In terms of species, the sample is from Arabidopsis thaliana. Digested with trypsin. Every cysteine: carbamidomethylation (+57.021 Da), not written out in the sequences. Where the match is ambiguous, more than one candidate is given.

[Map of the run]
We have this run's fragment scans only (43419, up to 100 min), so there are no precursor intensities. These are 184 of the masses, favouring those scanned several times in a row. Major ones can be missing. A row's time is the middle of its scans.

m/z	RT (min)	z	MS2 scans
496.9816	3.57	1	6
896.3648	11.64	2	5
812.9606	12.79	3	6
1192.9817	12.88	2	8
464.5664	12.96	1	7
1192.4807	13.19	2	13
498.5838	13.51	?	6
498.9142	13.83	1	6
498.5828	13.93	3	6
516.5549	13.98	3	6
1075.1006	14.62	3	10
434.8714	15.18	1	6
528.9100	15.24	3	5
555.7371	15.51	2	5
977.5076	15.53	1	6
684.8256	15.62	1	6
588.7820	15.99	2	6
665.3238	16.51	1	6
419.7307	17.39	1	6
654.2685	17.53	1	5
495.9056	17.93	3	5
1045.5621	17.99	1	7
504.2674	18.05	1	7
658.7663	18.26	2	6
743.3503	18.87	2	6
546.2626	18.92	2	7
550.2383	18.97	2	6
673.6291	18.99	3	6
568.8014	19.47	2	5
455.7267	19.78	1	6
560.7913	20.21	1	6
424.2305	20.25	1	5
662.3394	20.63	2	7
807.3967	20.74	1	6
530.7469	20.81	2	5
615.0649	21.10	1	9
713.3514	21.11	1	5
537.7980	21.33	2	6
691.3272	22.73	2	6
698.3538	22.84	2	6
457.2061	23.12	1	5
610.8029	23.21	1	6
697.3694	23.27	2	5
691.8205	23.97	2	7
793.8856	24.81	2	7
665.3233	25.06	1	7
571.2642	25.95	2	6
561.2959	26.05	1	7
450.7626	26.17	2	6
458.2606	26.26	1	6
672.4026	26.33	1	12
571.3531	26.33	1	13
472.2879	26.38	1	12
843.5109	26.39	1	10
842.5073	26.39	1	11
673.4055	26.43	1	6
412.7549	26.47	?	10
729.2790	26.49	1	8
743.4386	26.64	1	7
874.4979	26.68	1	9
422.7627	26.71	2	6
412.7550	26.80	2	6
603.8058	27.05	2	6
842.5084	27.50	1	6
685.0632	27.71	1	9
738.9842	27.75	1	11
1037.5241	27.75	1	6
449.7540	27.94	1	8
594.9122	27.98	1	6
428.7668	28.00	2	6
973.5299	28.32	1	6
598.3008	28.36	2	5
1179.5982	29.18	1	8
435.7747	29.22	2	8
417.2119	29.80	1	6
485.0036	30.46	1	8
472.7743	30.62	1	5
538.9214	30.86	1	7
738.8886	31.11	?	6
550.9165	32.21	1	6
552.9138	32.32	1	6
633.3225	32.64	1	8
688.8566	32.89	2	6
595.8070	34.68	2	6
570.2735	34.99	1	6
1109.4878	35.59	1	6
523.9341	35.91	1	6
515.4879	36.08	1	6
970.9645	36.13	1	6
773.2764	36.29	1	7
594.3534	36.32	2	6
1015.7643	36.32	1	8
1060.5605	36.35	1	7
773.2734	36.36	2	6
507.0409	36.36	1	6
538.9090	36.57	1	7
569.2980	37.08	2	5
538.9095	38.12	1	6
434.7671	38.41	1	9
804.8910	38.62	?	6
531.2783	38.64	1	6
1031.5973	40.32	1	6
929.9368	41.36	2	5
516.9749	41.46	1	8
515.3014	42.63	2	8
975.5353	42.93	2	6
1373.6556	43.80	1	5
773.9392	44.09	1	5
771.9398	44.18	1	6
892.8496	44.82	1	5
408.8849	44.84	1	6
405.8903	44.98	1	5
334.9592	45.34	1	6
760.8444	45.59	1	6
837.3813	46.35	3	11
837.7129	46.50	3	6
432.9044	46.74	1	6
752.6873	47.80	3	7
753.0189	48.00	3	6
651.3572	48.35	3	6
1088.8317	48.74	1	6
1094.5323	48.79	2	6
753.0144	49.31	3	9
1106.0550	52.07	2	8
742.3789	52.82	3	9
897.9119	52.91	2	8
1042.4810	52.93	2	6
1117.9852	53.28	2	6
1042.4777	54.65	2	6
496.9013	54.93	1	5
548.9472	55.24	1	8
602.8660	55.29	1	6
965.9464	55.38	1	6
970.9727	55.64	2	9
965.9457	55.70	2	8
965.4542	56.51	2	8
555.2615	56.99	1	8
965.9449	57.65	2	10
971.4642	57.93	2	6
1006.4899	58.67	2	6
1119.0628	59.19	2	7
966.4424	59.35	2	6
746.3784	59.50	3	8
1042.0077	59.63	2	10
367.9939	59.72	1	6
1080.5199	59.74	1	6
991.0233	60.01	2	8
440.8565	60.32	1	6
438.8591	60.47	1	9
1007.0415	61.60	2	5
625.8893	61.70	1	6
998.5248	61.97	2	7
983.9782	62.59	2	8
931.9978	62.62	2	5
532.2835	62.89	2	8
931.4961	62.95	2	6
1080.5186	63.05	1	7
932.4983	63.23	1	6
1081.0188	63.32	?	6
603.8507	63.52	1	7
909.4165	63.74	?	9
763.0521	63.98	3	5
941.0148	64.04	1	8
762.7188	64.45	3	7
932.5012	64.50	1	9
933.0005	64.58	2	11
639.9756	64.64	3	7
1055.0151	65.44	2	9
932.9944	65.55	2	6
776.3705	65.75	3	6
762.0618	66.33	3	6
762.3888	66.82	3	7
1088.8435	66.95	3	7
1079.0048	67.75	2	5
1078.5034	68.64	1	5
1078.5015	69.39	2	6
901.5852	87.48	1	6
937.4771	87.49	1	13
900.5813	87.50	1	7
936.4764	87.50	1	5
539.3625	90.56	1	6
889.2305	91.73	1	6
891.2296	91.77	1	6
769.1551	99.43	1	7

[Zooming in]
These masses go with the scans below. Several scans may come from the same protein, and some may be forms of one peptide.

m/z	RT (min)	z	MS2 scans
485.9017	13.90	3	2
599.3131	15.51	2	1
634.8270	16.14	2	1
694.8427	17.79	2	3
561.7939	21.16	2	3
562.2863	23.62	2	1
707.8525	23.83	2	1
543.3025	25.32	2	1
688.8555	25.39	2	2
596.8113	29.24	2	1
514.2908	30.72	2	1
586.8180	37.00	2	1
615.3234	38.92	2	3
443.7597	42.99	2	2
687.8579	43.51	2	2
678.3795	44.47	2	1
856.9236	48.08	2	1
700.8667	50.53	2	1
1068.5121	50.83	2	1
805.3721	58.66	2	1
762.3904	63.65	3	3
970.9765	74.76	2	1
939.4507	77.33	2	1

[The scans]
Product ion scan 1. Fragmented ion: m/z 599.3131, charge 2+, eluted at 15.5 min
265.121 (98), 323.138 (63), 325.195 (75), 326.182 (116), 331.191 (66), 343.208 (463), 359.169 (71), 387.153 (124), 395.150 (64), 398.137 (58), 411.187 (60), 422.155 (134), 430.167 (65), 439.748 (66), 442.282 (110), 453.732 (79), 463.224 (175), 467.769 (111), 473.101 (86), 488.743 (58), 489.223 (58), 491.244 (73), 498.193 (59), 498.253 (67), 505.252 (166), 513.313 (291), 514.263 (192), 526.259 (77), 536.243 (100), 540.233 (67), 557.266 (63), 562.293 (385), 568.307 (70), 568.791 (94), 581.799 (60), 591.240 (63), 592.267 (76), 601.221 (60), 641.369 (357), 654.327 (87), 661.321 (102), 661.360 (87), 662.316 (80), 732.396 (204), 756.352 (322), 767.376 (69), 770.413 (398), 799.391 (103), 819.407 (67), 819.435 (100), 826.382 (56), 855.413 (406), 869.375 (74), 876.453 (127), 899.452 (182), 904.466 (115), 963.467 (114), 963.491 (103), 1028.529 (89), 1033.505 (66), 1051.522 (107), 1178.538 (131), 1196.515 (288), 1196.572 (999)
What each peak is: 343.208: y3+ +PAR | 442.282: y4+ +V | 513.313: y5+ +A | 641.369: y6+ +Q | 770.413: y7+ +E | 899.452: y8+ +E | 514.263: y9++ +Q | 557.266: b5+ | 756.352: b7+ +QA | 855.413: b8+ +V | 325.195: y3-H2O+ | 326.182: y3-NH3+ | 505.252: y9-H2O++ | 562.293: y10-NH3++ | 411.187: b4-NH3+ | 540.233: b5-NH3+ | 387.153: internal-QEE
Peptide candidates:
* GIQEEQAVPAR - 99%

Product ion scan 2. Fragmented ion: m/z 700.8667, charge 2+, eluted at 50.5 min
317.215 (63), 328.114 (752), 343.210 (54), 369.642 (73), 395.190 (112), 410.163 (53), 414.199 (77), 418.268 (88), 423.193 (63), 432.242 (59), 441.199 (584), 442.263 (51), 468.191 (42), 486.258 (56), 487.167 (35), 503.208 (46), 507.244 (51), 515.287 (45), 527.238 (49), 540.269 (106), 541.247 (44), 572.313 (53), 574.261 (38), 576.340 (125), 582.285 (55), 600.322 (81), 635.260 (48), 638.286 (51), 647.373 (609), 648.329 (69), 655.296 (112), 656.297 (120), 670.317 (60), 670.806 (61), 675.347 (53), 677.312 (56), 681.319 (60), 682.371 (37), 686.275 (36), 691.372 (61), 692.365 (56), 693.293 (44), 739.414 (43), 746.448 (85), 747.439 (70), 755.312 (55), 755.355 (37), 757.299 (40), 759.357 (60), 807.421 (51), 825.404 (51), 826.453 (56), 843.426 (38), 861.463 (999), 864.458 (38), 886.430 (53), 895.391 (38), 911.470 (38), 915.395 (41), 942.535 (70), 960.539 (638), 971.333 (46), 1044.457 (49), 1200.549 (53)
What each peak is: 317.215: y3+ +IGK | 418.268: y4+ +T | 576.340: y6+ +GT | 647.373: y7+ +A | 746.448: y8+ +V | 861.463: y9+ +D | 960.539: y10+ +V | 328.114: b3+ +[+26.0157]-EGD | 441.199: b4+ +L | 540.269: b5+ +V | 655.296: b6+ +D | 825.404: b8+ +VA | 942.535: y10-H2O+ | 423.193: b4-H2O+ | 692.365: parent-NH3++
Peptide candidates:
* [+26.0157]-EGDLVDVAGTTIGK - 90%

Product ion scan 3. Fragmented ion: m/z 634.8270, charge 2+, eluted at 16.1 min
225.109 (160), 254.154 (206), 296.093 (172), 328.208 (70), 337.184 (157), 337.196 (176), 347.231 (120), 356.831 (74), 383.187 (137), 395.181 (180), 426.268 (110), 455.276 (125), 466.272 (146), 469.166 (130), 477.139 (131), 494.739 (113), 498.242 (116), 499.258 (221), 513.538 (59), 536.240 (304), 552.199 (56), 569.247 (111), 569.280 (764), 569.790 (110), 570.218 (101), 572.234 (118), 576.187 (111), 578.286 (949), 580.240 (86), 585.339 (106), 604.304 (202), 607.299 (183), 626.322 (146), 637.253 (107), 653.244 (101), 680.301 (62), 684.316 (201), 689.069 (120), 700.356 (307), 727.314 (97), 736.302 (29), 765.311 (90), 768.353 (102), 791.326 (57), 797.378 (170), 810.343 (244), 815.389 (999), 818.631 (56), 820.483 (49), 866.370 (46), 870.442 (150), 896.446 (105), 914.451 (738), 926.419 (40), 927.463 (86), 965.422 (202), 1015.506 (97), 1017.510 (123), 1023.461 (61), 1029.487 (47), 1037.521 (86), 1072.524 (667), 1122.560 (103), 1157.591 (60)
What each peak is: 347.231: y3+ +TVK | 585.339: y5+ +TH | 700.356: y6+ +D | 815.389: y7+ +D | 914.451: y8+ +V | 1015.506: y9+ +T | 1072.524: y10+ +G | 254.154: b3+ +[+26.0157]-LGG | 684.316: b7+ | 1023.461: b10+ +THT | 1122.560: b11+ +V | 466.272: y4-H2O+ | 797.378: y7-H2O+ | 896.446: y8-H2O+ | 499.258: y9-H2O++ | 337.184: b4-H2O+ | 626.322: parent-NH3++ | 469.166: internal-DDTH
Peptide candidates:
* [+26.0157]-LGGTVDDTHTVK - 45%

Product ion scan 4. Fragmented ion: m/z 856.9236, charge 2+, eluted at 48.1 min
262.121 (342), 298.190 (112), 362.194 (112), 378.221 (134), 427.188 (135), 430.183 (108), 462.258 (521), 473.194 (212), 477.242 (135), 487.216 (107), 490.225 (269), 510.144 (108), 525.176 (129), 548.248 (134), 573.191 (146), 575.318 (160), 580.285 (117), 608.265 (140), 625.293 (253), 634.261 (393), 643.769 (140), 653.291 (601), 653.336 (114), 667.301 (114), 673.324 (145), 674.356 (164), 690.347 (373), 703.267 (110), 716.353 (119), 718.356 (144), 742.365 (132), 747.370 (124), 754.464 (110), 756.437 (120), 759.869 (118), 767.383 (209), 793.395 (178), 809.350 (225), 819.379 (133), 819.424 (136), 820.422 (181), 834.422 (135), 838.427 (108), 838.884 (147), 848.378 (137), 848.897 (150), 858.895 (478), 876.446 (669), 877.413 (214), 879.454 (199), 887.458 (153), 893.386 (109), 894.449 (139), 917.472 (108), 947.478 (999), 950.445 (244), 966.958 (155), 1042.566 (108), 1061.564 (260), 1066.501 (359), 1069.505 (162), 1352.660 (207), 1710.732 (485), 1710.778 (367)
What each peak is: 462.258: y4+ | 819.424: y8+ | 876.446: y9+ +G | 947.478: y10+ +A | 1352.660: y13+ +EYI | 262.121: b2+ +FN | 490.225: b4+ +VE | 653.291: b5+ +Y | 894.449: b8+ +IAG | 1042.566: y11-H2O+ | 473.194: b4-NH3+ | 877.413: b8-NH3+
Peptide candidates:
* FNVEYIAGGATQN[+0.9840]SIK - 60%

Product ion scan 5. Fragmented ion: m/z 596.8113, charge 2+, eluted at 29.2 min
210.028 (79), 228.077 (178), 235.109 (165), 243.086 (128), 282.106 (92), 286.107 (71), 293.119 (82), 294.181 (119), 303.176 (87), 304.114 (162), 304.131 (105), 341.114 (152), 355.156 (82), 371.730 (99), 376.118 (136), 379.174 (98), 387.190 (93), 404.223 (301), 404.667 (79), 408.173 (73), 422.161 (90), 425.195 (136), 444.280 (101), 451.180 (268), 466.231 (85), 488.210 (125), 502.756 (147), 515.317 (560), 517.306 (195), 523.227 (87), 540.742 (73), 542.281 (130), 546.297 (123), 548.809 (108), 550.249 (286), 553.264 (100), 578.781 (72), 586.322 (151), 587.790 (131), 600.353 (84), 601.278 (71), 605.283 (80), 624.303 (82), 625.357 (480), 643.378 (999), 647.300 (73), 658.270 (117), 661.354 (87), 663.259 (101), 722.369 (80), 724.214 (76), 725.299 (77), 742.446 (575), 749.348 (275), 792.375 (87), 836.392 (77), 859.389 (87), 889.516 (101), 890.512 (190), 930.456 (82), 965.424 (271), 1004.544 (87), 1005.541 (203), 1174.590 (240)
What each peak is: 444.280: y4+ | 515.317: y5+ +A | 643.378: y6+ +Q | 742.446: y7+ +V | 371.730: y7++ | 889.516: y8+ +F | 1004.544: y9+ +D | 546.297: y10++ +S | 304.114: b3+ +TSD | 451.180: b4+ +F | 550.249: b5+ +V | 749.348: b7+ +QA | 625.357: y6-H2O+ | 286.107: b3-H2O+
Peptide candidates:
* TSDFVQAPISK - 99%

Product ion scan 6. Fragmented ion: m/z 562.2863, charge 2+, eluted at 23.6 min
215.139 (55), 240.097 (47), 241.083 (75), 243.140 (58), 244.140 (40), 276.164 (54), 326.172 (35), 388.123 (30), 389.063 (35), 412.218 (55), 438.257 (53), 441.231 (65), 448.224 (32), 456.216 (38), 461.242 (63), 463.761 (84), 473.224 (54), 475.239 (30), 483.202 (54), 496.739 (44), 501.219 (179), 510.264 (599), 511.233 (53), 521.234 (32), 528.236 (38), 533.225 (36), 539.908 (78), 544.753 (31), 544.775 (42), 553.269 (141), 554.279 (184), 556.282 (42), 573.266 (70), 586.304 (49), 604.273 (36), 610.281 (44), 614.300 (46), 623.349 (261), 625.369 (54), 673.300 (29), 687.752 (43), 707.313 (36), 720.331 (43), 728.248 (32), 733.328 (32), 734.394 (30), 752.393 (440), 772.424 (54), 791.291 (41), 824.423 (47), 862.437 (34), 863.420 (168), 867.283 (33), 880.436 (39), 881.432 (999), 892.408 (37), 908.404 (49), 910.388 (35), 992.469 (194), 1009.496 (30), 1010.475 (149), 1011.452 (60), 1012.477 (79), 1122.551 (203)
What each peak is: 510.264: y4+ | 623.349: y5+ +I | 752.393: y6+ +E | 881.432: y7+ +Q[+0.9840] | 1010.475: y8+ +E | 501.219: b4+ | 614.300: b5+ +I | 863.420: y7-H2O+ | 992.469: y8-H2O+ | 496.739: y8-H2O++ | 483.202: b4-H2O+ | 215.139: a2+ | 473.224: a4+ | 586.304: a5+
Peptide candidates:
* LEQ[+0.9840]EIATYR - 98%

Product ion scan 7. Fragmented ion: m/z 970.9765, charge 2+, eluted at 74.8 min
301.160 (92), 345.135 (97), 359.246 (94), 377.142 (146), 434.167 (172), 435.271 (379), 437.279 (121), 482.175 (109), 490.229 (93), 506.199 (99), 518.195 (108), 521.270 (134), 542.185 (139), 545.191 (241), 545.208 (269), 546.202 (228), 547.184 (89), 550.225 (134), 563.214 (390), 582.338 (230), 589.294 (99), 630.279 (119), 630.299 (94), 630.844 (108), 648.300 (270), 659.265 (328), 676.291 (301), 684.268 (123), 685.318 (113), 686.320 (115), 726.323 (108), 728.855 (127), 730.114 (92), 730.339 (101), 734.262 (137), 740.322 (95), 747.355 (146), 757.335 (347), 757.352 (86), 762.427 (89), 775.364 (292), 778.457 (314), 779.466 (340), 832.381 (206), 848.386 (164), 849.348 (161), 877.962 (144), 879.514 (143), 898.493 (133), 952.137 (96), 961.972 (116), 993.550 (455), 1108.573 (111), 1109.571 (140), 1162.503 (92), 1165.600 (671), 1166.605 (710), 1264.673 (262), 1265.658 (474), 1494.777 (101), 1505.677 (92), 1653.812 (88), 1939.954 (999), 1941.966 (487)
What each peak is: 435.271: y3+ +FIR | 582.338: y4+ +F | 778.457: y6+ +PV | 879.514: y7+ +T | 993.550: y8+ +N | 1108.573: y9+ +N[+0.9840] | 1165.600: y10+ +G | 1264.673: y11+ +V | 563.214: b5+ | 676.291: b6+ +L | 775.364: b7+ +V | 832.381: b8+ +G | 1162.503: b11+ +N[+0.9840]NT | 1505.677: b14+ +PVF | 545.191: b5-H2O+ | 659.265: b6-NH3+ | 757.352: b7-H2O+ | 648.300: a6+ | 961.972: parent-NH3++ | 1939.954: parent+ | 377.142: internal-NFD | 434.167: internal-GNFD | 490.229: internal-NFDL | 779.466: y6+ isotope | 1109.571: y9+ isotope | 1166.605: y10+ isotope
Peptide candidates:
* EGNFDLVGN[+0.9840]NTPVFFIR at M+1 - 90%

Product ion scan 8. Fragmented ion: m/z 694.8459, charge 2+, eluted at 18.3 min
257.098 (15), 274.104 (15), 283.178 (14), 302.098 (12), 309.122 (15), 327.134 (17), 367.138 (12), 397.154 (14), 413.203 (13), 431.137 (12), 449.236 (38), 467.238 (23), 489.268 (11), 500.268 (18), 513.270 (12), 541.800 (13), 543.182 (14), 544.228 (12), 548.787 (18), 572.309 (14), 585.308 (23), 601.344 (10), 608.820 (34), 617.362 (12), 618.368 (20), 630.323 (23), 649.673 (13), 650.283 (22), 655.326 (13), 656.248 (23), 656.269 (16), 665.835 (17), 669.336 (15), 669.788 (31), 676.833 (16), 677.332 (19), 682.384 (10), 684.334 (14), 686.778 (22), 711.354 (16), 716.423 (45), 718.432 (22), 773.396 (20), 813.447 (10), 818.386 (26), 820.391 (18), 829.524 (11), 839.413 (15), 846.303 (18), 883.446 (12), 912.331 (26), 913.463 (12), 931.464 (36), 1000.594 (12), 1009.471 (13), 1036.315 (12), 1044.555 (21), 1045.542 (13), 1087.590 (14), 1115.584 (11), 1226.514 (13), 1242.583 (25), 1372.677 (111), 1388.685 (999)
What each peak is: 449.236: y4+ | 818.386: y7+ +MHT | 931.464: y8+ +L | 1044.555: y9+ +I | 1115.584: y10+ +A | 630.323: y12++ +GS | 274.104: b3+ +EGS | 839.413: b8+ | 1242.583: b12+ | 669.336: y6-H2O+ | 913.463: y8-H2O+ | 327.134: b4-H2O+ | 684.334: b7-H2O+ | 1009.471: b10-H2O+ | 1388.685: parent+
Peptide candidates:
* EGSAILMHTSSQK - 90%

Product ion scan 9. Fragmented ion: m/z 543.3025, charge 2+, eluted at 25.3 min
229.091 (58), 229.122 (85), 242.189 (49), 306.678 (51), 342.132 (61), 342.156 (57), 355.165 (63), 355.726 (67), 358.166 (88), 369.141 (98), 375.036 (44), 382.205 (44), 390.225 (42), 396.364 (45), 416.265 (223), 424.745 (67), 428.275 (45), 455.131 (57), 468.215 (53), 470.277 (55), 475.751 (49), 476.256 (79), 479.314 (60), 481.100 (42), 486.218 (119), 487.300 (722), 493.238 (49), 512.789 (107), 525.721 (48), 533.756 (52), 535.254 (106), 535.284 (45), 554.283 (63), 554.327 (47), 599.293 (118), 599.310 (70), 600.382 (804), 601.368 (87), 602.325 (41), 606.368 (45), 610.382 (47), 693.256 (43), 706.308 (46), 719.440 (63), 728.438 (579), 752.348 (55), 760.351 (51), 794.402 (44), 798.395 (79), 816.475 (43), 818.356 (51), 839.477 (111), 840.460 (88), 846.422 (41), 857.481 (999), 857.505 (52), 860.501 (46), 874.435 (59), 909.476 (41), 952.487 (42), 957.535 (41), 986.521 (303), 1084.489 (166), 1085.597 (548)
What each peak is: 416.265: y3+ +QLR | 487.300: y4+ +A | 600.382: y5+ +L | 728.438: y6+ +Q | 857.481: y7+ +E | 986.521: y8+ +E | 229.122: b2+ +VE | 358.166: b3+ +E | 486.218: b4+ +Q | 599.310: b5+ +L | 798.395: b7+ +AQ | 470.277: y4-NH3+ | 839.477: y7-H2O+ | 840.460: y7-NH3+ | 468.215: b4-H2O+ | 1085.597: parent+
Peptide candidates:
* VEEQLAQLR - 99%

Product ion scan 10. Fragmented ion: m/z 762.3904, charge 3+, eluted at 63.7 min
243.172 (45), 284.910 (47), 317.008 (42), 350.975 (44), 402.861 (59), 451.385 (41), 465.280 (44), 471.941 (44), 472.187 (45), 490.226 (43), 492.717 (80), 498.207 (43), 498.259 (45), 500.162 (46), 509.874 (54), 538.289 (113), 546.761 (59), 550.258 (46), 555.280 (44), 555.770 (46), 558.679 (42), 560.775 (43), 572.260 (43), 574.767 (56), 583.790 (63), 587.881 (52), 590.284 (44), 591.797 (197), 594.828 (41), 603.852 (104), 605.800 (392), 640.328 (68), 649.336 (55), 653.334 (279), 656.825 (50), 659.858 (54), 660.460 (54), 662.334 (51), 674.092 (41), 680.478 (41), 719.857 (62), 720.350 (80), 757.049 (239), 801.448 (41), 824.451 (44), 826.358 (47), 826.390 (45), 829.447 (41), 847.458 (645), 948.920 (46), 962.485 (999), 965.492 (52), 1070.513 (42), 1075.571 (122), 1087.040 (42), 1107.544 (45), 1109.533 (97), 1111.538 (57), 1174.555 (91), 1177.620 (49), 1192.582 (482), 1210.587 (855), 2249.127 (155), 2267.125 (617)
What each peak is: 847.458: y6+ | 962.485: y7+ +D | 1075.571: y8+ +L | 538.289: y8++ | 1109.533: b10+ | 1210.587: b11+ +T | 605.800: b11++ | 662.334: b12++ +L | 719.857: b13++ +D | 829.447: y6-H2O+ | 1192.582: b11-H2O+ | 653.334: b12-H2O++ | 465.280: internal-LHTL
Peptide candidates:
* VEESSMPVLHTLDIRDCRK - 35%
* QLEQLQGERGALDAELKACR - 20%
More than one sequence is compatible with the scan.

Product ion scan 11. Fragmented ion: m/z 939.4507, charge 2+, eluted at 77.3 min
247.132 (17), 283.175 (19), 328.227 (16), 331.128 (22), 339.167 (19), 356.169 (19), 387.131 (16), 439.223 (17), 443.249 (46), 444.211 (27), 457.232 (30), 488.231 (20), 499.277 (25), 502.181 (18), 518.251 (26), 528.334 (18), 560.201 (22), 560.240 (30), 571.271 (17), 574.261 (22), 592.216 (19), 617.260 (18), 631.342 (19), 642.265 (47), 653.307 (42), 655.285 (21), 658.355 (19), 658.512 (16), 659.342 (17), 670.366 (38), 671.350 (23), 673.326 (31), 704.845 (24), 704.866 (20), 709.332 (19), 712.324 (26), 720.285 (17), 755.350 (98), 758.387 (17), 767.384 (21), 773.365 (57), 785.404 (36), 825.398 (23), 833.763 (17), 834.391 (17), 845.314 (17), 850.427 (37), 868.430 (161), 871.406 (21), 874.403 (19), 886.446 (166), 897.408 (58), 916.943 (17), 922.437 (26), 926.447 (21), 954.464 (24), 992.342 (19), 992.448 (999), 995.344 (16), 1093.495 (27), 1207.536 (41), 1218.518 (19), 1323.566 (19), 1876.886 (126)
What each peak is: nothing assigned
Peptide candidates: no confident match

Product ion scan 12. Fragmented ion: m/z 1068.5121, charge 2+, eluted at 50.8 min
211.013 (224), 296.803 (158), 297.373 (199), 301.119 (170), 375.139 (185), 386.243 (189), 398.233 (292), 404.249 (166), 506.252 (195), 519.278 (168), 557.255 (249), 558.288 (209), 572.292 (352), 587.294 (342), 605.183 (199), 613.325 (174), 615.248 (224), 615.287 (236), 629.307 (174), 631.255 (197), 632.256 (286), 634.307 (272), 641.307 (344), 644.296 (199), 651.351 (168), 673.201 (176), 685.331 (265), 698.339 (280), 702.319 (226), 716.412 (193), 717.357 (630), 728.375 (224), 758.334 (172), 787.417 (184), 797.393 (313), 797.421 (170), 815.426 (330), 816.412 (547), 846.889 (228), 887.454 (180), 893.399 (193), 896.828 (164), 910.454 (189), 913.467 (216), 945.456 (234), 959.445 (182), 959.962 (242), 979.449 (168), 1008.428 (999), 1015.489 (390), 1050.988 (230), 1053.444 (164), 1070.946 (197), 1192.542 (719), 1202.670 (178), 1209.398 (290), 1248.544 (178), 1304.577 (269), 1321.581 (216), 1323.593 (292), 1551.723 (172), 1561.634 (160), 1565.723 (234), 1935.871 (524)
What each peak is: 404.249: y4+ | 519.278: y5+ +D | 634.307: y6+ +D | 893.399: y8+ +MQ | 1008.428: y9+ +D | 1192.542: y11+ +AI | 1321.581: y12+ +E | 1935.871: y18+ | 572.292: b5+ | 815.426: b8+ +SGV | 1015.489: b10+ +EA | 386.243: y4-H2O+ | 1304.577: y12-NH3+ | 702.319: y13-NH3++ | 959.445: y18-H2O++ | 641.307: b6-H2O+ | 698.339: b7-H2O+ | 797.393: b8-H2O+ | 787.417: a8+
Peptide candidates:
* SIIEESGVEAIDMQDDGTVK - 99%

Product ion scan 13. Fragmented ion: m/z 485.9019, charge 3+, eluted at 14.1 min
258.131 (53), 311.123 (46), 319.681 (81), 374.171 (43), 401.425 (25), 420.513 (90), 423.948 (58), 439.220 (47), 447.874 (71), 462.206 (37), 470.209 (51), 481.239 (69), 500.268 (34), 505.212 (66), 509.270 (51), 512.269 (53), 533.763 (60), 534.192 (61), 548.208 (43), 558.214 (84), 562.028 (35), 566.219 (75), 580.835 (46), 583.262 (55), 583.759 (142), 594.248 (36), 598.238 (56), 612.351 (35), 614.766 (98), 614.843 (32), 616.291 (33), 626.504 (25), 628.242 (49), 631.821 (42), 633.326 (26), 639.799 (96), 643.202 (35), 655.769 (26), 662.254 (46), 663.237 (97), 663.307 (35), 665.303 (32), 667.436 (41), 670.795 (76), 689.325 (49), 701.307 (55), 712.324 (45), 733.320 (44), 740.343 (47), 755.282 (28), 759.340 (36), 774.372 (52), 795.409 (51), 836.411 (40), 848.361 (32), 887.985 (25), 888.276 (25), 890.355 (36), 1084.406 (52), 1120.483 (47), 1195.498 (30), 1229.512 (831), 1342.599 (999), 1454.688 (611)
What each peak is: nothing assigned
Peptide candidates: unassigned

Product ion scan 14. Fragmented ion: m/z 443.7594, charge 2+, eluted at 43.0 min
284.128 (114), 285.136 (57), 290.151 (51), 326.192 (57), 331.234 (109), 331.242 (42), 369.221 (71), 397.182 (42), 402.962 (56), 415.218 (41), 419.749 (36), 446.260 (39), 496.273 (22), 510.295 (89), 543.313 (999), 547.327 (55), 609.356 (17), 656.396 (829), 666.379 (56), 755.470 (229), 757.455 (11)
What each peak is: 331.234: y3+ +ALK | 446.260: y4+ +D | 543.313: y5+ +P | 656.396: y6+ +I | 755.470: y7+ +V | 326.192: b3-H2O+
Peptide candidates:
* MVIPDALK - 99%

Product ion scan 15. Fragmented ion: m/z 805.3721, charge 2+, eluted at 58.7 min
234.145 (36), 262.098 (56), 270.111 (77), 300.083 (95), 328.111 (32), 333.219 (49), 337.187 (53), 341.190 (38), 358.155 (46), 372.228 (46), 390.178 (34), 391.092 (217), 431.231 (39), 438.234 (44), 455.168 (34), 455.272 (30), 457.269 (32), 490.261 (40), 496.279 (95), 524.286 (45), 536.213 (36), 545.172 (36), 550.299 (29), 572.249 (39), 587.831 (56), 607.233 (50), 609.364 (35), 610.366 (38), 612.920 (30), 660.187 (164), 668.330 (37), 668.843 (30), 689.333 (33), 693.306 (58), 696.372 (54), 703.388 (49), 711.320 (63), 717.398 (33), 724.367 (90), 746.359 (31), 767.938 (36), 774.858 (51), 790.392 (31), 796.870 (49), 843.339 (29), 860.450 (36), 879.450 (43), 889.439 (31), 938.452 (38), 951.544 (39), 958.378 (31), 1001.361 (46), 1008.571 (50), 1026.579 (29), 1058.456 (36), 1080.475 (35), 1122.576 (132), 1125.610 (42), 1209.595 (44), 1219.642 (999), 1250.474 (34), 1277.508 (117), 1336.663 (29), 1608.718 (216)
What each peak is: 234.145: y2+ +SK | 333.219: y3+ +V | 496.279: y4+ +Y | 609.364: y5+ +L | 1122.576: y10+ | 1219.642: y11+ +P | 391.092: b3+ +N[+0.9840]CD | 660.187: b6+ +PN[+0.9840]G | 1001.361: b9+ +PLM | 1277.508: b11+ +LY | 270.111: internal-PN[+0.9840]G | 455.272: internal-PLML | 717.398: internal-PLMLYV
Peptide candidates:
* N[+0.9840]CDPN[+0.9840]GPLMLYVSK - 95%

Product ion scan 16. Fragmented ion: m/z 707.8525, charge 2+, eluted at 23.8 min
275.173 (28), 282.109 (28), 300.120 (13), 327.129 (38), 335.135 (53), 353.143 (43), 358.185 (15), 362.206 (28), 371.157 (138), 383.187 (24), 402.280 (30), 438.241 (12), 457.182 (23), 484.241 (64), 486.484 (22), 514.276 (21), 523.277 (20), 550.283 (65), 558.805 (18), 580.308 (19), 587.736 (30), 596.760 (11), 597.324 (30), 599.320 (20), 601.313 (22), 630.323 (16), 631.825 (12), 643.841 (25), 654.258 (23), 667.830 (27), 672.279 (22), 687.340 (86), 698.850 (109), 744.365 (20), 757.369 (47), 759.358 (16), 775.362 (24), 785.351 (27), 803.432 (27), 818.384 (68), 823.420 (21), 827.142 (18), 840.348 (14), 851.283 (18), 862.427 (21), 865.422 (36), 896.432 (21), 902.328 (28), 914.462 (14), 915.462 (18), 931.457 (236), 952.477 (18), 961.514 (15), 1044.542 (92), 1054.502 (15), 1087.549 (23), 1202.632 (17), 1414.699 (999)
Compared with scan 8, this peptide measures about 26.01 Da heavier. Shared peaks include that scan's y7+, y8+, y9+ and y12++. Shifted by that mass: that scan's b3+ to 300.120, b8+ to 865.422.
What each peak is: 275.173: y2+ +QK | 362.206: y3+ +S | 550.283: y5+ +TS | 687.340: y6+ +H | 818.384: y7+ +M | 931.457: y8+ +L | 1044.542: y9+ +I | 1202.632: y11+ +SA | 630.323: y12++ +G | 300.120: b3+ +[+26.0157]-EGS | 371.157: b4+ +A | 484.241: b5+ +I | 597.324: b6+ +L | 865.422: b8+ +MH | 282.109: b3-H2O+ | 353.143: b4-H2O+ | 698.850: parent-H2O++ | 1414.699: parent+
Peptide candidates:
* [+26.0157]-EGSAILMHTSSQK - 90%

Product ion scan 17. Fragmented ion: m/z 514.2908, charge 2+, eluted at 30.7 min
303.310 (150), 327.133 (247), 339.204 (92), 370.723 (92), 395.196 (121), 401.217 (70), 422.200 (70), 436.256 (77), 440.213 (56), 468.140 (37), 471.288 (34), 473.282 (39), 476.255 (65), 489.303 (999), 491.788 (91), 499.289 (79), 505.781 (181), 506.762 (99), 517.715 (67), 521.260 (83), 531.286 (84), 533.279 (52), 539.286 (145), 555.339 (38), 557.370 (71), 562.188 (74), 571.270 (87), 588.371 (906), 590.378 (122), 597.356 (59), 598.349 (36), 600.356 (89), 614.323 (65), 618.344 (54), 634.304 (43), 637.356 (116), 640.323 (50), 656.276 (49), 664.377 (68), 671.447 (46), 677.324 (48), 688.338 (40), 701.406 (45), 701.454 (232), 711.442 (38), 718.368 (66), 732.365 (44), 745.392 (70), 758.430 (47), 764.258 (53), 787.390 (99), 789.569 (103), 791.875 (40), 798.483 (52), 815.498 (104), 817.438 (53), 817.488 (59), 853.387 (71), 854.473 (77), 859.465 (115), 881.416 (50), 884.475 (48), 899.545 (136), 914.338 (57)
What each peak is: 489.303: y4+ | 588.371: y5+ +V | 701.454: y6+ +I | 815.498: y7+ +N | 327.133: b3+ +[+26.0157]-EGN | 440.213: b4+ +I | 539.286: b5+ +V | 640.323: b6+ +T | 471.288: y4-H2O+ | 422.200: b4-H2O+ | 505.781: parent-NH3++
Peptide candidates:
* [+26.0157]-EGNIVTQIK - 85%

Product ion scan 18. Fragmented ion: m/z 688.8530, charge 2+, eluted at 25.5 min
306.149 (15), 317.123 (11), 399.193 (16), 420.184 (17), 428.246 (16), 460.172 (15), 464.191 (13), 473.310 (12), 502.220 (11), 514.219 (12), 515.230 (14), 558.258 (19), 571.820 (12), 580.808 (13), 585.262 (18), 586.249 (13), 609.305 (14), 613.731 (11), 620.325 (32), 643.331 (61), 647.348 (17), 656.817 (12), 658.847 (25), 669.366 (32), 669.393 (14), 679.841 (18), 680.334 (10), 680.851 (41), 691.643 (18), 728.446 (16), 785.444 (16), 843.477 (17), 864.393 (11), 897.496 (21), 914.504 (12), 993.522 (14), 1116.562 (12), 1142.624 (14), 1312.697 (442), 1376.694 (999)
What each peak is: 728.446: y6+ | 843.477: y7+ +D | 914.504: y8+ +A | 1142.624: y10+ +VE | 571.820: y10++ | 897.496: y8-NH3+ | 306.149: a3+ | 679.841: parent-H2O++ | 680.334: parent-NH3++ | 1376.694: parent+
Peptide candidates:
* M[+15.9949]SVEADINGLRR - 70%

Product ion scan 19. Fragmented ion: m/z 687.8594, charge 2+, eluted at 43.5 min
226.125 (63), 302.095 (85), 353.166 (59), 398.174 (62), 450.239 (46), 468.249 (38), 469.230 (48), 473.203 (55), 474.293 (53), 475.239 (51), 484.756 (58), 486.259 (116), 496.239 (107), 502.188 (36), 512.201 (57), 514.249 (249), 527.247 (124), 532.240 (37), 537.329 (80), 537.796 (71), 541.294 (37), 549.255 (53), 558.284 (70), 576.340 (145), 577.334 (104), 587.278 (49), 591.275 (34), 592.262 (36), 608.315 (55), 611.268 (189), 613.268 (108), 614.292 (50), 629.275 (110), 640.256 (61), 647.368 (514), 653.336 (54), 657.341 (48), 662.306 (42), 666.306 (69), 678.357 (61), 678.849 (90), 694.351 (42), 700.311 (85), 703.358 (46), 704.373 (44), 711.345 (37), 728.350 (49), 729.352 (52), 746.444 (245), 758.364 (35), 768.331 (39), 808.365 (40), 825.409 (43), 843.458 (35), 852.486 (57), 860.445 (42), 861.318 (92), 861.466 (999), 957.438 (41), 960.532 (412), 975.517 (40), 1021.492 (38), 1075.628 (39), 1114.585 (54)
Against scan 2, the neutral mass is about 26.01 Da lighter. Shared peaks include that scan's y6+, y7+, y8+, y9+ and y10+. Shifted by that mass: that scan's b3+ to 302.095, b5+ to 514.249, b6+ to 629.275.
What each peak is: 576.340: y6+ | 647.368: y7+ +A | 746.444: y8+ +V | 861.466: y9+ +D | 960.532: y10+ +V | 302.095: b3+ +EGD | 514.249: b5+ +LV | 629.275: b6+ +D | 728.350: b7+ +V | 957.438: b10+ +AGT | 843.458: y9-H2O+ | 496.239: b5-H2O+ | 611.268: b6-H2O+ | 678.849: parent-H2O++
Peptide candidates:
* EGDLVDVAGTTIGK - 99%

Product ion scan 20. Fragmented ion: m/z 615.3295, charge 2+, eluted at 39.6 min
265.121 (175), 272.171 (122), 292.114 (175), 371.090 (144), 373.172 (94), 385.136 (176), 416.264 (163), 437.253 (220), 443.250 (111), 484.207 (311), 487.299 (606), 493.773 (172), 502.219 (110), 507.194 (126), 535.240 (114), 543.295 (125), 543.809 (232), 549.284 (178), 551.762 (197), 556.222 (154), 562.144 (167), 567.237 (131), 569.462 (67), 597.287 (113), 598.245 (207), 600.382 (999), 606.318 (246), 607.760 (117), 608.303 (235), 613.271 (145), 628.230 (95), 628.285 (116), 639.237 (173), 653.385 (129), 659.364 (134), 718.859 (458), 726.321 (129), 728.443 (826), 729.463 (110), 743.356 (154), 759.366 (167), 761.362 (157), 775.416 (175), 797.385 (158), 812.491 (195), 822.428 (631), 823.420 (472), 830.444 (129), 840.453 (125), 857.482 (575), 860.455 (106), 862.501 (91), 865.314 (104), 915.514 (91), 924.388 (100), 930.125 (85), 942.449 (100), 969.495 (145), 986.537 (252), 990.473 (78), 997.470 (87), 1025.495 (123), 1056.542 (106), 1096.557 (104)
Relative to scan 9, the neutral mass is about 144.05 Da heavier. The peaks in common include that scan's y3+, y4+, y5+, y6+, y7+ and y8+. Shifted by that mass: scan 9's b2+ to 373.172 (b4+ here), b3+ to 502.219 (b5+ here), b5+ to 743.356 (b7+ here), b7+ to 942.449 (b9+ here).
What each peak is: 416.264: y3+ +QLR | 487.299: y4+ +A | 600.382: y5+ +L | 728.443: y6+ +Q | 857.482: y7+ +E | 986.537: y8+ +E | 493.773: y8++ | 543.295: y9++ +V | 373.172: b4+ | 502.219: b5+ +E | 743.356: b7+ +QL | 942.449: b9+ +AQ | 840.453: y7-NH3+ | 969.495: y8-NH3+ | 484.207: b5-H2O+ | 726.321: b7-NH3+ | 606.318: parent-H2O++
Peptide candidates:
* GSVEEQLAQLR - 99%

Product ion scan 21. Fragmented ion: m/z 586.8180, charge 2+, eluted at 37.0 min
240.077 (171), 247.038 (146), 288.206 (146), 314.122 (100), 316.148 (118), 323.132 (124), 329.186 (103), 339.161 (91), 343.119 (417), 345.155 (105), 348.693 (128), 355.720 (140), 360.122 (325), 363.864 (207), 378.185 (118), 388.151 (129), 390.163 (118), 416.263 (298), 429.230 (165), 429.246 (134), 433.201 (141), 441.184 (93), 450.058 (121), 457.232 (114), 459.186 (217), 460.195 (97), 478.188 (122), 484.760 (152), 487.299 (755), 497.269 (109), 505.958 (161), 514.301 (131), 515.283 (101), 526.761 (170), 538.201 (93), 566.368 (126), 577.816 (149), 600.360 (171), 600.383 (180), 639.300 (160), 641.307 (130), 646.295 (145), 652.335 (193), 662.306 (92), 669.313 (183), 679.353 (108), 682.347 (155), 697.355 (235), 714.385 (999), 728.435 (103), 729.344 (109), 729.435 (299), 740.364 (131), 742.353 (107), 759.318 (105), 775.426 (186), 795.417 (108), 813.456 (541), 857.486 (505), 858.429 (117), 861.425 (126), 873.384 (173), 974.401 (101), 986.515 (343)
Compared with scan 20, the neutral mass is about 57.02 Da lighter. Recurring here: that scan's y3+, y4+, y5+, y6+, y7+ and y8+. Moved by the same mass: scan 20's b4+ to 316.148 (b3+ here).
What each peak is: 288.206: y2+ +LR | 416.263: y3+ +Q | 487.299: y4+ +A | 600.383: y5+ +L | 728.435: y6+ +Q | 857.486: y7+ +E | 429.246: y7++ | 986.515: y8+ +E | 316.148: b3+ +SVE | 484.760: y8-H2O++ | 669.313: b6-NH3+ | 577.816: parent-H2O++
Peptide candidates:
* SVEEQLAQLR - 99%

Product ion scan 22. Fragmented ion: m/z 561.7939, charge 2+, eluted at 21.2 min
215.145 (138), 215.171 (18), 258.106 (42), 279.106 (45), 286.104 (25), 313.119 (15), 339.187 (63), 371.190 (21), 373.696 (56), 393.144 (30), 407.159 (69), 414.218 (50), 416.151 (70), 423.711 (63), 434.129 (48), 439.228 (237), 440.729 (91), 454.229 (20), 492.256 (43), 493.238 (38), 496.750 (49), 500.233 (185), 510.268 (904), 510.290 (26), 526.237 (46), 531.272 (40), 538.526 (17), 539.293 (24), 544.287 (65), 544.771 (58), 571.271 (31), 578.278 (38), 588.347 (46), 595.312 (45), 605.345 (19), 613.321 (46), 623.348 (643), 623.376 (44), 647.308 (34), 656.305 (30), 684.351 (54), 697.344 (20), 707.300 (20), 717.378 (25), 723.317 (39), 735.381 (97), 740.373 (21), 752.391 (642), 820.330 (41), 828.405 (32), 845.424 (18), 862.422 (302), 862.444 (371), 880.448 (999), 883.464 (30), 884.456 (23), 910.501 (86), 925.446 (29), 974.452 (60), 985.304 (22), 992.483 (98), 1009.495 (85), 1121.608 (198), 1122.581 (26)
Against scan 6, this peptide measures about 0.98 Da lighter. The peaks in common include scan 6's y4+, y5+ and y6+. Moved by the same mass: scan 6's b4+ to 500.233, b5+ to 613.321, y7+ to 880.448, y8+ to 1009.495.
What each peak is: 439.228: y3+ +TYR | 510.268: y4+ +A | 623.348: y5+ +I | 752.391: y6+ +E | 880.448: y7+ +Q | 440.729: y7++ | 1009.495: y8+ +E | 371.190: b3+ +LEQ | 500.233: b4+ +E | 613.321: b5+ +I | 684.351: b6+ +A | 492.256: y4-H2O+ | 493.238: y4-NH3+ | 605.345: y5-H2O+ | 862.444: y7-H2O+ | 595.312: b5-H2O+ | 1122.581: parent+ | 258.106: internal-EQ
Peptide candidates:
* LEQEIATYR - 99%

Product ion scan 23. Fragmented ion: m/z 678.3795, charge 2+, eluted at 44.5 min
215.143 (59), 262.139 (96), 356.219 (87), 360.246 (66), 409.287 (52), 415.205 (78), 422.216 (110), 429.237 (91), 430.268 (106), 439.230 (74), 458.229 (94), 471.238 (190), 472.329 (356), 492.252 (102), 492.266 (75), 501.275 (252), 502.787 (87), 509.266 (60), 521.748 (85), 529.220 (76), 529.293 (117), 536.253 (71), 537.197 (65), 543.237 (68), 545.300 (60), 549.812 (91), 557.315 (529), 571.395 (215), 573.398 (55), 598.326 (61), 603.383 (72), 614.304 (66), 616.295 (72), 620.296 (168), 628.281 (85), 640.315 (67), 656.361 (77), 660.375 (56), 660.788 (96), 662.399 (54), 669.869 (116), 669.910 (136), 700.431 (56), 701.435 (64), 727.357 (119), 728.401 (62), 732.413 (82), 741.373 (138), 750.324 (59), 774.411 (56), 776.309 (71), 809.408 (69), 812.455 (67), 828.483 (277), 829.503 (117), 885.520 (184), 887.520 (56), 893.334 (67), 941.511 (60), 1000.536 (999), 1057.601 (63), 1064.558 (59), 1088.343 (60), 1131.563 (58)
What each peak is: 472.329: y4+ | 571.395: y5+ +V | 700.431: y6+ +E | 828.483: y7+ +Q | 885.520: y8+ +G | 1000.536: y9+ +N[+0.9840] | 557.315: y10++ +L | 356.219: b3+ +ELL | 471.238: b4+ +N[+0.9840] | 492.266: y9-NH3++ | 1064.558: b10-H2O+ | 215.143: a2+ | 669.869: parent-NH3++
Peptide candidates:
* ELLN[+0.9840]GQEVVVVR - 99%

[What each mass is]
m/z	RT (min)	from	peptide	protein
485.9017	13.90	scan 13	no label	-
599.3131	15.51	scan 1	GIQEEQAVPAR	rpoB
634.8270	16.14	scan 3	[+26.0157]-LGGTVDDTHTVK (only a guess)	CCT4, if the peptide is right
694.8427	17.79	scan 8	EGSAILMHTSSQK	RH3
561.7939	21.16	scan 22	LEQEIATYR	KRT14 of Homo sapiens (or a close relative), a contaminant
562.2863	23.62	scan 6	LEQ[+0.9840]EIATYR	KRT14 of Homo sapiens (or a close relative), a contaminant
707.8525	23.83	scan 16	[+26.0157]-EGSAILMHTSSQK	RH3
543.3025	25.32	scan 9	VEEQLAQLR	KRT14 of Homo sapiens (or a close relative), a contaminant
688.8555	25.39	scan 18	M[+15.9949]SVEADINGLRR (uncertain)	KRT14 of Homo sapiens (or a close relative), a contaminant, if the peptide is right
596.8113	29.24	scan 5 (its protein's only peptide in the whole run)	TSDFVQAPISK	At2g34810 (rests on one peptide)
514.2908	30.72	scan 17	[+26.0157]-EGNIVTQIK	RPL3A
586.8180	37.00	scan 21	SVEEQLAQLR	KRT14 of Homo sapiens (or a close relative), a contaminant
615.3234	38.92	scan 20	GSVEEQLAQLR	KRT14 of Homo sapiens (or a close relative), a contaminant
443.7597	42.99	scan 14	MVIPDALK	RPL13AC (or a close relative)
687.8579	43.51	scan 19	EGDLVDVAGTTIGK	RPL3A
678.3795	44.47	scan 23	ELLN[+0.9840]GQEVVVVR	RPL13AC
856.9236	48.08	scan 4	FNVEYIAGGATQN[+0.9840]SIK (uncertain)	ADK1 (or a close relative), if the peptide is right
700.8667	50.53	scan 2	[+26.0157]-EGDLVDVAGTTIGK	RPL3A
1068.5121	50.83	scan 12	SIIEESGVEAIDMQDDGTVK	PNP1
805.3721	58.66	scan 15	N[+0.9840]CDPN[+0.9840]GPLMLYVSK	LOS1
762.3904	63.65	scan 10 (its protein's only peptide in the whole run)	VEESSMPVLHTLDIRDCRK (only a guess)	RDL6, if the peptide is right (rests on one peptide)
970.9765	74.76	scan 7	EGNFDLVGN[+0.9840]NTPVFFIR at M+1	CAT3
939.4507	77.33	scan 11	no label	-

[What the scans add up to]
- Scans 2, 17 and 19: 2 peptides of Large ribosomal subunit protein uL3c (RPL3A, Q9SKX4). These scans cover residues 85-93 and 159-172 of its 271 residues.
- Scans 6, 9, 20, 21 and 22: 4 peptides of Keratin, type I cytoskeletal 14 (KRT14, P02533, Homo sapiens), a common contaminant. These scans cover residues 378-388 and 408-416 of its 472 residues. Scan 18 may belong here too.
- Scans 14 and 23: 2 peptides of Large ribosomal subunit protein uL13x (RPL13AC, Q9SVR0). These scans cover residues 31-42 and 123-130 of its 206 residues. 1 of the peptides could also come from a close relative.